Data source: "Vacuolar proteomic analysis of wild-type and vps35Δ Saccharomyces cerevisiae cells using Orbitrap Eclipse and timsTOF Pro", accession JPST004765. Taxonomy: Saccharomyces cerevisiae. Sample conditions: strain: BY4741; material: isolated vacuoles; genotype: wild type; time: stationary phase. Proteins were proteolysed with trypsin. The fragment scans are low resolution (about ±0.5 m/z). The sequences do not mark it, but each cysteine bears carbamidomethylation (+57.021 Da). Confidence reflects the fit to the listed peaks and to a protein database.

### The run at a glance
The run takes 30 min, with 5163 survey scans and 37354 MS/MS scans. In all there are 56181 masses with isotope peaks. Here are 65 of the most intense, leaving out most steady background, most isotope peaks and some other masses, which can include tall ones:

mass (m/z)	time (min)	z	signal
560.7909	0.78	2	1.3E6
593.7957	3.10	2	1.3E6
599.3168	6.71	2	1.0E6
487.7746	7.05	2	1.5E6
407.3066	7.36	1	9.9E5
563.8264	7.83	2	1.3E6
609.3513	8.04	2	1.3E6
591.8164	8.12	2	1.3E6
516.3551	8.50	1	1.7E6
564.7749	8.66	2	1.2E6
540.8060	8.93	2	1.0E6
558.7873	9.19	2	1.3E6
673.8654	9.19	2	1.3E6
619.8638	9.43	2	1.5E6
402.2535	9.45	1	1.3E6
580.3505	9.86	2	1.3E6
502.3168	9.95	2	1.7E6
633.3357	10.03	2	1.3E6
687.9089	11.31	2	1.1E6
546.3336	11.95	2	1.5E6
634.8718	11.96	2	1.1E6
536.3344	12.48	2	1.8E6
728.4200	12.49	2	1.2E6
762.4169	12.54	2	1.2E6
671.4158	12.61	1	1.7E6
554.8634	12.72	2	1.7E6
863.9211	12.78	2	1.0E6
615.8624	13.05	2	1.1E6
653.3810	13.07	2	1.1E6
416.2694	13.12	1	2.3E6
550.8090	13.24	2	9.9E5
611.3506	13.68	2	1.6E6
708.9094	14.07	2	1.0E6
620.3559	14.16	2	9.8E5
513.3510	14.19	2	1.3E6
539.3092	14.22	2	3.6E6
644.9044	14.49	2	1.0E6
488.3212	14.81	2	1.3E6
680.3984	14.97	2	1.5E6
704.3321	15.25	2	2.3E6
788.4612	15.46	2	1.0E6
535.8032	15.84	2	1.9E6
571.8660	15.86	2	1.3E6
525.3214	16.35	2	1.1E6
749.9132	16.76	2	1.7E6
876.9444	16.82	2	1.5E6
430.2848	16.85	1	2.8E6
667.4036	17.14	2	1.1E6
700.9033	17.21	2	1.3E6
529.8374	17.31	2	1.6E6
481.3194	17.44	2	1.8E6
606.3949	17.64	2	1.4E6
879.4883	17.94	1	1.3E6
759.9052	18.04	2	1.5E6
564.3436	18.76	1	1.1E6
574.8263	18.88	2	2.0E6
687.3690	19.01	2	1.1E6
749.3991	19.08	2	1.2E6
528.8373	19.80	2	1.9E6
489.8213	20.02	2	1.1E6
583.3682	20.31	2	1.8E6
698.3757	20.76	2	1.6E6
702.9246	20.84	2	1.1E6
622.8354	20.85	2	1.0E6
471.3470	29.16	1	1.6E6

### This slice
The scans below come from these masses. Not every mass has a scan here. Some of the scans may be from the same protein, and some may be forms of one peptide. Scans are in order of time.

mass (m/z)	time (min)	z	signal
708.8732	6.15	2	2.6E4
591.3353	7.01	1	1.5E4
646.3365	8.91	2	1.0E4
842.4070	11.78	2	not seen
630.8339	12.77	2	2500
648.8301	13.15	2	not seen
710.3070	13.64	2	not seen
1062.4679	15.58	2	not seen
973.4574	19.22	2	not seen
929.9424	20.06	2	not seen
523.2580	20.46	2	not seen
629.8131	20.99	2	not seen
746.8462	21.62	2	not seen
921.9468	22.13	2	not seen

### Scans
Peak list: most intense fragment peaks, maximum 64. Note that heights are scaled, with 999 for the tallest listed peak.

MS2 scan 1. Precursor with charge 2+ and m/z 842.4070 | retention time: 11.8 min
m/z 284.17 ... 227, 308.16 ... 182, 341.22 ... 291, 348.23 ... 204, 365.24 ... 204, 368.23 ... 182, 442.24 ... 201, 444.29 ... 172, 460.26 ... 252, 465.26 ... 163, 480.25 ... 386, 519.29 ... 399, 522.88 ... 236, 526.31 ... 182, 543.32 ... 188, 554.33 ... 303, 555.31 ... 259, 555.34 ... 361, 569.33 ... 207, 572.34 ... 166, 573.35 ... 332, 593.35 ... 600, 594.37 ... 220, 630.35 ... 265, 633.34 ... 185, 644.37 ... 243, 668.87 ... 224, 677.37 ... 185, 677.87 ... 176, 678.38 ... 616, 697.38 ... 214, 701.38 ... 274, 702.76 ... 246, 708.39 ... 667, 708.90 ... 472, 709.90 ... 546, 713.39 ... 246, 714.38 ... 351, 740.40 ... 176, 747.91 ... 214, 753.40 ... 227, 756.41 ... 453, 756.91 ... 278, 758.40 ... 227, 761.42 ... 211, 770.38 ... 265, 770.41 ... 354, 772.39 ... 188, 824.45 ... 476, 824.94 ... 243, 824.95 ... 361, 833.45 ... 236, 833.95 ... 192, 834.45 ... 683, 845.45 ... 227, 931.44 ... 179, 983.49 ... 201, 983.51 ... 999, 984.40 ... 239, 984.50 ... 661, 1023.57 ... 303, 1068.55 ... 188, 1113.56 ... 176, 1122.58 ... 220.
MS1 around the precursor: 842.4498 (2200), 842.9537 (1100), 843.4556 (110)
Identified fragments:
519.29	y(4)
633.34	y(5) +N
770.41	y(6) +H
983.51	y(9) +GGV
677.37	y(12)^2 +QLE
756.41	y(14)^2 +SA
572.34	b(6)
701.38	b(7) +E
758.40	b(8) +G
708.39	b(14)^2
753.40	y(6)-NH3
442.24	b(5)-NH3
554.33	b(6)-H2O
555.34	b(6)-NH3
740.40	b(8)-H2O
833.45	parent-H2O^2
984.40	y(9) isotope
Match: TASAQLEGGVHNLHSY 99%

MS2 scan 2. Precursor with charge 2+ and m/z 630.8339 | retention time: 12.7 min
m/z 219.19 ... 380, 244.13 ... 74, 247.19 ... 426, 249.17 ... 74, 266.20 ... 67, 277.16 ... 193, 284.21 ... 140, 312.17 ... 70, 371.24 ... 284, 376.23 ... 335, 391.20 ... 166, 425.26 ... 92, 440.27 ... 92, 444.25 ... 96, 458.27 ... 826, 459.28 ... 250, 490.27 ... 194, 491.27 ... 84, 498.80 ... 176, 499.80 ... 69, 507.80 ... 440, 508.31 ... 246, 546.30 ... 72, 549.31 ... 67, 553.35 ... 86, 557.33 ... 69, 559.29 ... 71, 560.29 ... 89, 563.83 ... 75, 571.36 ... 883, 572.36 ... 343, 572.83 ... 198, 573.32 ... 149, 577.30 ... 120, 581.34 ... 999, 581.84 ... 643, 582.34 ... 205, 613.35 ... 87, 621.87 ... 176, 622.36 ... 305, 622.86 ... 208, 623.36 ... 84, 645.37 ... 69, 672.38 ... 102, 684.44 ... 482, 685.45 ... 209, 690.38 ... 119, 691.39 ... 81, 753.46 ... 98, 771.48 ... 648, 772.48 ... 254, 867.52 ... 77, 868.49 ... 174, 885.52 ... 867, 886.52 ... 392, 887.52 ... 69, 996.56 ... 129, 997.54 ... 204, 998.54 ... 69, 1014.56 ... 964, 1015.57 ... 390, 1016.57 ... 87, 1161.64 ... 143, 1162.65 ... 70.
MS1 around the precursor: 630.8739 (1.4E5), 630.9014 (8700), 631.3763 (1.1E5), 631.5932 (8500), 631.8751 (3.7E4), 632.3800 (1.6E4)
Identified fragments:
490.27	y(4)
577.30	y(5) +S
690.38	y(6) +I
571.36	b(6)
684.44	b(7) +I
771.48	b(8) +S
868.49	b(9) +P
244.13	y(2)-H2O
559.29	y(5)-H2O
560.29	y(5)-NH3
672.38	y(6)-H2O
425.26	b(4)-H2O
553.35	b(6)-H2O
753.46	b(8)-H2O
621.87	parent-H2O^2
491.27	y(4) isotope
572.36	b(6) isotope
685.45	b(7) isotope
772.48	b(8) isotope
Match: IIESGAISPMSR 90%

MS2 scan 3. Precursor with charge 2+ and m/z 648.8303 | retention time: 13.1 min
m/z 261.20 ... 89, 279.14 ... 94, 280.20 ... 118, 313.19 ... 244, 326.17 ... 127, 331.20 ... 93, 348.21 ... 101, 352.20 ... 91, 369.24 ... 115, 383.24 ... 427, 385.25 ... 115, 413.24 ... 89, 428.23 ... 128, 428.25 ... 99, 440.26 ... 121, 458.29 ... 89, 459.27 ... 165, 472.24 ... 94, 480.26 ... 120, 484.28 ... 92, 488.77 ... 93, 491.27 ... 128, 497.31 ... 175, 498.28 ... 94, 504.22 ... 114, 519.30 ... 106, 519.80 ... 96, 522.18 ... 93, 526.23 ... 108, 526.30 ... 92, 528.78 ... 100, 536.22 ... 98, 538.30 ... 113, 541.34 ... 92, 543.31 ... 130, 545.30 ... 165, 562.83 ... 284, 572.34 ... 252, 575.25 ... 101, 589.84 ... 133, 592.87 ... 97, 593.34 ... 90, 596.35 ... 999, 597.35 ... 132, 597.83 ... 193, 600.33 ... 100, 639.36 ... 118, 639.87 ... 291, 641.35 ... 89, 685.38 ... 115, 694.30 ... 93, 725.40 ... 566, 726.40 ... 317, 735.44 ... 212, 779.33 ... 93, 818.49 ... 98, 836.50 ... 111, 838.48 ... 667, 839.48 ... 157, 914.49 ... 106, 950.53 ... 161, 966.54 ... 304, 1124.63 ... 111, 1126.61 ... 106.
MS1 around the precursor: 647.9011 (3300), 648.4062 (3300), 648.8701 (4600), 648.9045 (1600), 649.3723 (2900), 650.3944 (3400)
Relative to scan 1, the neutral mass is about 387.15 Da lighter. Shared peaks include scan 1's b(6). Shifted by that mass, divided by the ion's charge: scan 1's y(6) to 383.24 (y(3) here), y(9) to 596.35 (y(6) here), y(14)^2 to 562.83 (y(11)^2 here).
Identified fragments:
383.24	y(3) +HNL
596.35	y(6) +GGV
725.40	y(7) +E
838.48	y(8) +L
966.54	y(9) +Q
519.30	y(10)^2 +A
1124.63	y(11) +S
562.83	y(11)^2
331.20	b(4)
459.27	b(5) +Q
572.34	b(6) +L
914.49	b(10)
313.19	b(4)-H2O
639.87	parent-H2O^2
597.35	y(6) isotope
726.40	y(7) isotope
839.48	y(8) isotope
Match: TASAQLEGGVHNL 99%

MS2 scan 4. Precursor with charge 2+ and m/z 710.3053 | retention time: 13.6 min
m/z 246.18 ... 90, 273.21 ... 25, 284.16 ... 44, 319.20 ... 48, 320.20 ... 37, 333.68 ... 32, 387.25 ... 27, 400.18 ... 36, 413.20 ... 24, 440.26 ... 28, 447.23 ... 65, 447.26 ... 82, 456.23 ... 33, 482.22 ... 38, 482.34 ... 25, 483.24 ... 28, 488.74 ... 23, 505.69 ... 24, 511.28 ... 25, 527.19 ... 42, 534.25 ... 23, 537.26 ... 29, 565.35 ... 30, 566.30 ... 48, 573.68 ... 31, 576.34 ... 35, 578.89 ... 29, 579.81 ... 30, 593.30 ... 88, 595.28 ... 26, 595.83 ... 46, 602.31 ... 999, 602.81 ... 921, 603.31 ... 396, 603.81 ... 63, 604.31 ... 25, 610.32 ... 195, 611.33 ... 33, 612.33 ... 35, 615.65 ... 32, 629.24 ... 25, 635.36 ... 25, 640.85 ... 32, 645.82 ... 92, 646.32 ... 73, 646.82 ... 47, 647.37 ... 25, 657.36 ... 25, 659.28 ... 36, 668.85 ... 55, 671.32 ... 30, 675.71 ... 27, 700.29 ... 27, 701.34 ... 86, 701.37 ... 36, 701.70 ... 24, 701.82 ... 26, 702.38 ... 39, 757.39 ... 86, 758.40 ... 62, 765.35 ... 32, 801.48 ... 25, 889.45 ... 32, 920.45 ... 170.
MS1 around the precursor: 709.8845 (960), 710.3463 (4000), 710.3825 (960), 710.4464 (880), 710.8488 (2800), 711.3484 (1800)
Identified fragments:
319.20	y(3) +DGK
447.26	y(4) +Q
610.32	y(5) +Y
757.39	y(6) +F
920.45	y(7) +Y
602.31	y(10)^2 +PGE
645.82	y(11)^2 +S
482.22	b(5)-H2O
593.30	y(5)-NH3 or y(10)-H2O^2
701.34	parent-H2O^2
611.33	y(5) isotope
Match: ESPGEYFYQDGK 99%

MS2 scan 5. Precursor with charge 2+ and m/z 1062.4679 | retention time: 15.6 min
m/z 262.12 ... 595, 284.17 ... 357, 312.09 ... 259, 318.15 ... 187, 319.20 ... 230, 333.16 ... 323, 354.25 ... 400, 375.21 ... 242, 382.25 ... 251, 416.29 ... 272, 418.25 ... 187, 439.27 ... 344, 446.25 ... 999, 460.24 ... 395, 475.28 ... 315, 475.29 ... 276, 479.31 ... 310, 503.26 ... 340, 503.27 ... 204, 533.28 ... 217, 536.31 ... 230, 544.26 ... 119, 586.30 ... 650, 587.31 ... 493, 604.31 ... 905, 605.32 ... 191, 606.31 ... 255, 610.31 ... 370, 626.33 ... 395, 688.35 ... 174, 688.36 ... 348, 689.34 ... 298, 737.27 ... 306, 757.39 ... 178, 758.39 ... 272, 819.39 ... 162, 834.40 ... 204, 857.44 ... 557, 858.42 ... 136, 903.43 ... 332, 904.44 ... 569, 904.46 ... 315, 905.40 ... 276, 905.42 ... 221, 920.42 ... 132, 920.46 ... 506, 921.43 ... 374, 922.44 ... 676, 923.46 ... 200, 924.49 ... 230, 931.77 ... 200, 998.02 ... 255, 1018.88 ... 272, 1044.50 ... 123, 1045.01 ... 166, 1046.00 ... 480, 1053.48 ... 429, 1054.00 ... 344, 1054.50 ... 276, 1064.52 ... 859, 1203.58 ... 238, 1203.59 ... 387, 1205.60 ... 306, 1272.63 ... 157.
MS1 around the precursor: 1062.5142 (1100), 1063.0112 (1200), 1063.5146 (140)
Compared with scan 4, this peptide measures about 704.33 Da heavier. Recurring here: that scan's y(3), y(5), y(6) and y(7).
Identified fragments:
319.20	y(3) +DGK
610.31	y(5) +YQ
757.39	y(6) +F
920.46	y(7) +Y
1203.59	y(10) +PGE
262.12	b(3) +GGM(ox)
375.21	b(4) +L
446.25	b(5) +A
503.26	b(6) +G
604.31	b(7) +T
834.40	b(9) +TE
1272.63	y(11)-H2O
586.30	b(7)-H2O
688.35	b(8)-NH3
418.25	a(5)
475.28	a(6)
903.43	b(10)-H2O or y(7)-NH3
1053.48	parent-H2O^2
605.32	b(7) isotope
Match: GGM(ox)LAGTTESPGEYFYQDGK 99%

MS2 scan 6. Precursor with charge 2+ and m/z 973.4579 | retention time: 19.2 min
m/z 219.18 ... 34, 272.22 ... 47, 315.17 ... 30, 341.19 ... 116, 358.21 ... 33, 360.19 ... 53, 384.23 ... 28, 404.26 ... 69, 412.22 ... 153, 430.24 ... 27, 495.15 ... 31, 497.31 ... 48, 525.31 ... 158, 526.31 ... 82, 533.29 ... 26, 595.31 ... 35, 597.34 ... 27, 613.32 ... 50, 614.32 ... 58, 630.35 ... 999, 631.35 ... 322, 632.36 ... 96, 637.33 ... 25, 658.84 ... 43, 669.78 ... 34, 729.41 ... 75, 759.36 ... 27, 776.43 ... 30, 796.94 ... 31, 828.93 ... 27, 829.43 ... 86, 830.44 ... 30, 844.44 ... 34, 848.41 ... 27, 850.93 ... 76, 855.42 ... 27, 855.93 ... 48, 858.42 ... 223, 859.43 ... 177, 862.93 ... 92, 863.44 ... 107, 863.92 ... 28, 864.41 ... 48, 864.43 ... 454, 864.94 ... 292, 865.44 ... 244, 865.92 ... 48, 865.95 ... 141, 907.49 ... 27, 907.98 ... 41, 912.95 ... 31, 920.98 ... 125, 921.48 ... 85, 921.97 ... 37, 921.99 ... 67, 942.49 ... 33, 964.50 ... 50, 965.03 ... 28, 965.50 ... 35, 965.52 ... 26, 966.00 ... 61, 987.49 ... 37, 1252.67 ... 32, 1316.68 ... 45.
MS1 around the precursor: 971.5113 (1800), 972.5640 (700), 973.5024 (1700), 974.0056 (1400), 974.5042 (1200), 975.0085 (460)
Identified fragments:
404.26	y(4)
533.29	y(5) +E
630.35	y(6) +P
729.41	y(7) +V
844.44	y(8) +D
759.36	b(7)
858.42	b(8) +V
864.43	b(16)^2
920.98	b(17)^2 +L
272.22	y(3)-H2O
613.32	y(6)-NH3
595.31	b(6)-NH3
964.50	parent-H2O^2
631.35	y(6) isotope
Match: VFNGGHM(ox)VPFDVPENALS 99%

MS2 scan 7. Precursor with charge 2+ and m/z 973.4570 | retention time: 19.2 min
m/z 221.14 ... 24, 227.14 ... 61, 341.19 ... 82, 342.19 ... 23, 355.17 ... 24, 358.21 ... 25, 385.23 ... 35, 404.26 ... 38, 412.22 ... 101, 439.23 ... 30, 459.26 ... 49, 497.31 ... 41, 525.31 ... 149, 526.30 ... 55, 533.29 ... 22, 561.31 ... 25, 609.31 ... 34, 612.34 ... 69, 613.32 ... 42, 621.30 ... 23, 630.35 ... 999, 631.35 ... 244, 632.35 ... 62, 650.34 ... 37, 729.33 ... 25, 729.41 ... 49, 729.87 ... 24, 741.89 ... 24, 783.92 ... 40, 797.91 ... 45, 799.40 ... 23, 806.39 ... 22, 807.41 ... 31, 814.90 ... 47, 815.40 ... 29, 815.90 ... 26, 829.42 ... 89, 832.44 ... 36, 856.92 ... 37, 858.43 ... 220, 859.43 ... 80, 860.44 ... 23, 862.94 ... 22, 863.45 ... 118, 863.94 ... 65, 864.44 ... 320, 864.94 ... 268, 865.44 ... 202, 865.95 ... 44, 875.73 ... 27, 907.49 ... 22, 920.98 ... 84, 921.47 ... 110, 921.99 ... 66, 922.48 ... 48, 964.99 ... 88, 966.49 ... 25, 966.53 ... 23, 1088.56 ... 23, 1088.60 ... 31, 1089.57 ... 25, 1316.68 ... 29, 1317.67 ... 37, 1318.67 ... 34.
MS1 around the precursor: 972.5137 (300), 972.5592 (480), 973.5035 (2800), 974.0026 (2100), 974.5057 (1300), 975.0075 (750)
Same precursor as scan 6 and at about the same time. The peaks in common include scan 6's b(8), b(16)^2, b(17)^2, y(4), y(5), y(6) and y(7).
Identified fragments:
404.26	y(4)
533.29	y(5) +E
630.35	y(6) +P
729.41	y(7) +V
1088.60	y(10) +PFD
858.43	b(8)
864.44	b(16)^2
920.98	b(17)^2 +L
1317.67	y(12)-NH3
631.35	y(6) isotope
859.43	b(8) isotope
1089.57	y(10) isotope
1318.67	y(12)-NH3 isotope
Match: VFNGGHM(ox)VPFDVPENALS 90%

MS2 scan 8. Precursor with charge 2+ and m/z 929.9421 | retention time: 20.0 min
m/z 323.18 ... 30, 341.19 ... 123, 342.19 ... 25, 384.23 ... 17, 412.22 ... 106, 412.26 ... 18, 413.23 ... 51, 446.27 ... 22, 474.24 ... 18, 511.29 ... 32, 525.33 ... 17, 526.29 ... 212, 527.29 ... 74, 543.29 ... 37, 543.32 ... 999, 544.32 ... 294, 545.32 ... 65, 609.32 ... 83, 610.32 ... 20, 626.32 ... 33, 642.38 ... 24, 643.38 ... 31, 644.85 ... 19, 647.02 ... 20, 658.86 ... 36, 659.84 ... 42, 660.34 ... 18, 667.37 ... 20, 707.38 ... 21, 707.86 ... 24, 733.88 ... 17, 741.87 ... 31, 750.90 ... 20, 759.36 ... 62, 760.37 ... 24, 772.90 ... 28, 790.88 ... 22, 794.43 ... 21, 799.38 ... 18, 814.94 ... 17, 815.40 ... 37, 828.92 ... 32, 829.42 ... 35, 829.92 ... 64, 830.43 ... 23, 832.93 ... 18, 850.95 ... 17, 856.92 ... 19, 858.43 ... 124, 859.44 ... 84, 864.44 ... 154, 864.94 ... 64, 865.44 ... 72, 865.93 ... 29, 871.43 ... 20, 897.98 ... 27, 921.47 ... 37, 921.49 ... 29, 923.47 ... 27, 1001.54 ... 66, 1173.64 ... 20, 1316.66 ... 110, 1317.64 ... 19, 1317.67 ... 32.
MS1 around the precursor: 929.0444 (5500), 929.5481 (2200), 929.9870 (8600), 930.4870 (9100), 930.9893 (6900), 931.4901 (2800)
Compared with scan 7, this peptide measures about 87.03 Da lighter. The peaks in common include scan 7's b(8) and b(16)^2. Moved by the same mass: that scan's y(5) to 446.27 (y(4) here), y(6) to 543.32 (y(5) here), y(7) to 642.38 (y(6) here), y(10) to 1001.54 (y(9) here).
Identified fragments:
446.27	y(4)
543.32	y(5) +P
642.38	y(6) +V
1001.54	y(9) +PFD
759.36	b(7)
858.43	b(8) +V
609.32	b(11)^2 +PFD
1316.66	b(12) +V
864.44	b(16)^2
526.29	y(5)-NH3
527.29	y(5)-NH3 isotope
544.32	y(5) isotope
760.37	b(7) isotope
859.44	b(8) isotope
1317.64	b(12) isotope
Match: VFNGGHM(ox)VPFDVPENAL 90%

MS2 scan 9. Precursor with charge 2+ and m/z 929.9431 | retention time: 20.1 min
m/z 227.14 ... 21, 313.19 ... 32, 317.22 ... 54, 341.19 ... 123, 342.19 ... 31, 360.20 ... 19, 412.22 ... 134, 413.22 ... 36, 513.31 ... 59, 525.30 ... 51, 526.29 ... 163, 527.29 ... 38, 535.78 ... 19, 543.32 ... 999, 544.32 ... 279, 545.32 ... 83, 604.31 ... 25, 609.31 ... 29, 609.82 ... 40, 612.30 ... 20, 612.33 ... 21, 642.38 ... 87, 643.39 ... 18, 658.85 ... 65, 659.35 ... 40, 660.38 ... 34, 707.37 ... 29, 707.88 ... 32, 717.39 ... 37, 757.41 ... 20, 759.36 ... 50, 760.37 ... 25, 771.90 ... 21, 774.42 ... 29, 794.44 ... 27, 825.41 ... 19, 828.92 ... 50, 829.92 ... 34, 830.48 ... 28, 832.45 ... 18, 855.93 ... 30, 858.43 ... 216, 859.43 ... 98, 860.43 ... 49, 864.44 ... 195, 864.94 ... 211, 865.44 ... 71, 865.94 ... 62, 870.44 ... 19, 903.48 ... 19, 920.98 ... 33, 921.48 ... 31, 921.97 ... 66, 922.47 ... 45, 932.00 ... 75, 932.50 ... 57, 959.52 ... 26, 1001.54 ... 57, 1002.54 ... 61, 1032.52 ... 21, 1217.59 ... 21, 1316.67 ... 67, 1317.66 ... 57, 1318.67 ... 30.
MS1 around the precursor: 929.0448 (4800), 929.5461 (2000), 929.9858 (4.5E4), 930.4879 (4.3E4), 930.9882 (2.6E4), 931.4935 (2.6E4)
Same precursor as scan 8 and at about the same time. Recurring here: scan 8's b(7), b(8), b(12), b(16)^2, y(5), y(6) and y(9).
Identified fragments:
317.22	y(3) +NAL
543.32	y(5) +PE
642.38	y(6) +V
757.41	y(7) +D
1001.54	y(9) +PF
612.33	b(6)
759.36	b(7) +M(ox)
858.43	b(8) +V
1217.59	b(11) +PFD
1316.67	b(12) +V
864.44	b(16)^2
525.30	y(5)-H2O
526.29	y(5)-NH3
830.48	a(8)
920.98	parent-H2O^2
527.29	y(5)-NH3 isotope
544.32	y(5) isotope
643.39	y(6) isotope
760.37	b(7) isotope
859.43	b(8) isotope
1317.66	b(12) isotope
Match: VFNGGHM(ox)VPFDVPENAL 99%

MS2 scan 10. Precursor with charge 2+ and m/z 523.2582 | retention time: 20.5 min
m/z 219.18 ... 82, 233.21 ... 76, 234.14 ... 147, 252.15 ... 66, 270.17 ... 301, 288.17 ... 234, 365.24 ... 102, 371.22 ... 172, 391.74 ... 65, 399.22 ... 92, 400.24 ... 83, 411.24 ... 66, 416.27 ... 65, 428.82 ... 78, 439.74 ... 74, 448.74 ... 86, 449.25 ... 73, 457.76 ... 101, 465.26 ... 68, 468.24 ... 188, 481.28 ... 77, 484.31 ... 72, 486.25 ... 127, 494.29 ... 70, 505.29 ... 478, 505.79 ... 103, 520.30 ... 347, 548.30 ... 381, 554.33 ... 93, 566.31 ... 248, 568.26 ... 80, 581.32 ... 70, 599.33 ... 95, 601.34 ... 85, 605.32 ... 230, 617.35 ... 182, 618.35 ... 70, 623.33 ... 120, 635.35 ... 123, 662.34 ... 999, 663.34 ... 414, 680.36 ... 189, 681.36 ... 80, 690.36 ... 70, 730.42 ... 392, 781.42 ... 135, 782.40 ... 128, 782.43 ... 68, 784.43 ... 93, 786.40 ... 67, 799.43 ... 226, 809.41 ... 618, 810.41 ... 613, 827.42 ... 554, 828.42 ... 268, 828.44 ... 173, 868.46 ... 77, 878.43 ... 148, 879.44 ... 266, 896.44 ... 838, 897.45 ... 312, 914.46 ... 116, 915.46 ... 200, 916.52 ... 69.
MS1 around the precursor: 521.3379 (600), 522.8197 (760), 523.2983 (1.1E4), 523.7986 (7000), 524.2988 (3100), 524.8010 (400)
Identified fragments:
219.18	y(2) +SL
617.35	y(6)
730.42	y(7) +I
566.31	b(4)
623.33	b(5) +G
680.36	b(6) +G
827.42	b(7) +F
914.46	b(8) +S
457.76	b(8)^2
599.33	y(6)-H2O
411.24	b(3)-H2O
548.30	b(4)-H2O
605.32	b(5)-H2O
662.34	b(6)-H2O
809.41	b(7)-H2O
896.44	b(8)-H2O
288.17	a(2)
799.43	a(7)
618.35	y(6) isotope
663.34	b(6)-H2O isotope
681.36	b(6) isotope
828.42	b(7) isotope
897.45	b(8)-H2O isotope
Match: EWIHGGFSL 99%

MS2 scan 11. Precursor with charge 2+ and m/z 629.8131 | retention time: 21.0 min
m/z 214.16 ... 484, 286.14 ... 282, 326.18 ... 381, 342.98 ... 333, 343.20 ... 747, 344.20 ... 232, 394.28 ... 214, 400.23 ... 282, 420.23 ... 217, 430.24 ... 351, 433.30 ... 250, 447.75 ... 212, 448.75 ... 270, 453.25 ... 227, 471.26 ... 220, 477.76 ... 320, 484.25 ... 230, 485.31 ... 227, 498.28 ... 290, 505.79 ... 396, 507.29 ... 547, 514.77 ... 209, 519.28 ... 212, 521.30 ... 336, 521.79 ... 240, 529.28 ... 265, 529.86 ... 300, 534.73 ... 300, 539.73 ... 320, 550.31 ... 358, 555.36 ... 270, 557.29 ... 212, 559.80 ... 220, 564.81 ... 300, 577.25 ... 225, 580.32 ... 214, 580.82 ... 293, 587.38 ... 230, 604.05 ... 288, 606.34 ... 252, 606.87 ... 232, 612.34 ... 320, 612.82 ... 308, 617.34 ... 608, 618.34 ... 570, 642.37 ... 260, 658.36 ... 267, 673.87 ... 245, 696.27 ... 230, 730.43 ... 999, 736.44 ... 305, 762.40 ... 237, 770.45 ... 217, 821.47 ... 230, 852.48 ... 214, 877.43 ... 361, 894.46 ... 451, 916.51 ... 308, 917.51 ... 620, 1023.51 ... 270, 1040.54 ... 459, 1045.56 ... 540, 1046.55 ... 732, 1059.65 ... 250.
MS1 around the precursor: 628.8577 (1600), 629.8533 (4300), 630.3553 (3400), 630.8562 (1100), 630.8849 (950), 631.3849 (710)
Compared with scan 10, this peptide measures about 213.11 Da heavier. The peaks in common include scan 10's y(6) and y(7). Moved by the same mass: that scan's b(7) to 1040.54 (b(9) here).
Identified fragments:
617.34	y(6)
730.43	y(7) +I
916.51	y(8) +W
1045.56	y(9) +E
580.32	y(10)^2 +N
214.16	b(2) +VN
343.20	b(3) +E
529.28	b(4) +W
642.37	b(5) +I
1040.54	b(9)
326.18	b(3)-NH3
762.40	b(6)-NH3
1023.51	b(9)-NH3
Match: VNEWIHGGFSL 99%

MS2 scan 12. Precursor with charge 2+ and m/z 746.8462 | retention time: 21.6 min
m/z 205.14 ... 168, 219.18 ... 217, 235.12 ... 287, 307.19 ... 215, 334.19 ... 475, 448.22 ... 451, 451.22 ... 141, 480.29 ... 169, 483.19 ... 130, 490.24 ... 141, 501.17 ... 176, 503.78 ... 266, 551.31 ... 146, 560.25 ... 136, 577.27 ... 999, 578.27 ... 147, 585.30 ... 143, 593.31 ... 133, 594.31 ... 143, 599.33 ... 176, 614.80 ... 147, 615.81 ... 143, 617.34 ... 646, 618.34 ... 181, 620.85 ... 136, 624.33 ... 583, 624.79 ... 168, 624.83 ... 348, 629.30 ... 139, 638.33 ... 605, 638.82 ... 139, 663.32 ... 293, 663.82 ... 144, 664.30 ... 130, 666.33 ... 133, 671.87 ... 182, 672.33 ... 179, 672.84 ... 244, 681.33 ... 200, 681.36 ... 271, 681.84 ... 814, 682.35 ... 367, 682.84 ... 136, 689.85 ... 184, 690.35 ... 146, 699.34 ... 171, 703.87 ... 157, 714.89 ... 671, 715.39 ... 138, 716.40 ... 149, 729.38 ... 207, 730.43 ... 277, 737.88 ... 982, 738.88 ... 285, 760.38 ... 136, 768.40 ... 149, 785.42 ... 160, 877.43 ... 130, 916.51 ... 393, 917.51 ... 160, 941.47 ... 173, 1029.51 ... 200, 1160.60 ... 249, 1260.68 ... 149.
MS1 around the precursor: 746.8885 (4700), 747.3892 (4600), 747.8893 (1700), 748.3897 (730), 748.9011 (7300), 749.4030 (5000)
Compared with scan 11, the neutral mass is about 234.07 Da heavier. Recurring here: scan 11's y(6), y(7) and y(8). Moved by the same mass: scan 11's b(2) to 448.22 (b(4) here), b(3) to 577.27 (b(5) here).
Identified fragments:
219.18	y(2) +SL
480.29	y(5) +GGF
617.34	y(6) +H
730.43	y(7) +I
916.51	y(8) +W
235.12	b(2) +SM(ox)
334.19	b(3) +V
448.22	b(4) +N
577.27	b(5) +E
599.33	y(6)-H2O
560.25	b(5)-NH3
737.88	parent-H2O^2
578.27	b(5) isotope
618.34	y(6) isotope
917.51	y(8) isotope
Match: SM(ox)VNEWIHGGFSL 99%

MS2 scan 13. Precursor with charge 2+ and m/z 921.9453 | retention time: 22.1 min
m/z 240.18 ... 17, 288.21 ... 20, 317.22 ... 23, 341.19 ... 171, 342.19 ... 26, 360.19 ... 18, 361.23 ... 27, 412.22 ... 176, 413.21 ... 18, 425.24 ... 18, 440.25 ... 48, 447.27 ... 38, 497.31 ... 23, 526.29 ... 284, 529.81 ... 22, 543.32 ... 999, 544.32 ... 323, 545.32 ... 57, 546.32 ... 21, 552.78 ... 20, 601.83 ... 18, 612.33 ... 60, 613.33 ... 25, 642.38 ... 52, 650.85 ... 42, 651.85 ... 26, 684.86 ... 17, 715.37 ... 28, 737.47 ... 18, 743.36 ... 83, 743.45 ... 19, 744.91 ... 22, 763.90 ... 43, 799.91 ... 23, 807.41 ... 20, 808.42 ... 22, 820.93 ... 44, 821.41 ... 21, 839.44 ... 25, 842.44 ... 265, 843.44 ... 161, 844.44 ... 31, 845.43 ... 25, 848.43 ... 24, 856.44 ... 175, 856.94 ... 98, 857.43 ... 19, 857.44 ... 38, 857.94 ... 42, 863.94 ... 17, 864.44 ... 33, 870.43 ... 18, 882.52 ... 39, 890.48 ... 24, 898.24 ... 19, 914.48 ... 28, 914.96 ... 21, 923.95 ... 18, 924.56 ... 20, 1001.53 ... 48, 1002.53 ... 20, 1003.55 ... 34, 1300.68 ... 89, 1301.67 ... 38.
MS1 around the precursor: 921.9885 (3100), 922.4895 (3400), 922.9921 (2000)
Compared with scan 8, this peptide measures about 15.99 Da lighter. Recurring here: that scan's y(5), y(6) and y(9). Shifted by that mass, divided by the ion's charge: scan 8's b(7) to 743.36, b(8) to 842.44, b(12) to 1300.68, b(16)^2 to 856.44.
Identified fragments:
317.22	y(3) +NAL
543.32	y(5) +PE
642.38	y(6) +V
1001.53	y(9) +PFD
361.23	b(3) +VFN
612.33	b(6) +GGH
743.36	b(7) +M
842.44	b(8) +V
1300.68	b(12)
856.44	b(16)^2
526.29	y(5)-NH3
447.27	a(5)
715.37	a(7)
544.32	y(5) isotope
613.33	b(6) isotope
843.44	b(8) isotope
1002.53	y(9) isotope
1301.67	b(12) isotope
Match: VFNGGHMVPFDVPENAL 99%

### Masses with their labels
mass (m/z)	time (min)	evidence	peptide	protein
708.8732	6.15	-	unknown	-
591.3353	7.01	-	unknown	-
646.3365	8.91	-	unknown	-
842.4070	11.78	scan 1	TASAQLEGGVHNLHSY	IMD3 (or a close relative)
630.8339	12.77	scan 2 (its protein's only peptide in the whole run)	IIESGAISPMSR	TPT1 (rests on one peptide)
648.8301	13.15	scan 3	TASAQLEGGVHNL	IMD3 (or a close relative)
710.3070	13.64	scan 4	ESPGEYFYQDGK	IMD3 (or a close relative)
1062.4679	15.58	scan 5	GGM(ox)LAGTTESPGEYFYQDGK	IMD3 (or a close relative)
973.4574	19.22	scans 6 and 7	VFNGGHM(ox)VPFDVPENALS	PRC1
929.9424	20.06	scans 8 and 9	VFNGGHM(ox)VPFDVPENAL	PRC1
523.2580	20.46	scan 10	EWIHGGFSL	PRC1
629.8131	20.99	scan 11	VNEWIHGGFSL	PRC1
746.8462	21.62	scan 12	SM(ox)VNEWIHGGFSL	PRC1
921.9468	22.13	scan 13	VFNGGHMVPFDVPENAL	PRC1

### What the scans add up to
- Scans 1, 3, 4 and 5: 4 peptides of Inosine-5'-monophosphate dehydrogenase 3 (IMD3, P50095). These scans cover residues 391-410 and 502-517 of its 523 residues. Each could also come from a close relative.
- Scans 6, 7, 8, 9, 10, 11, 12 and 13: 5 peptides of Carboxypeptidase Y (PRC1, P00729). These scans cover residues 503-532 of its 532 residues.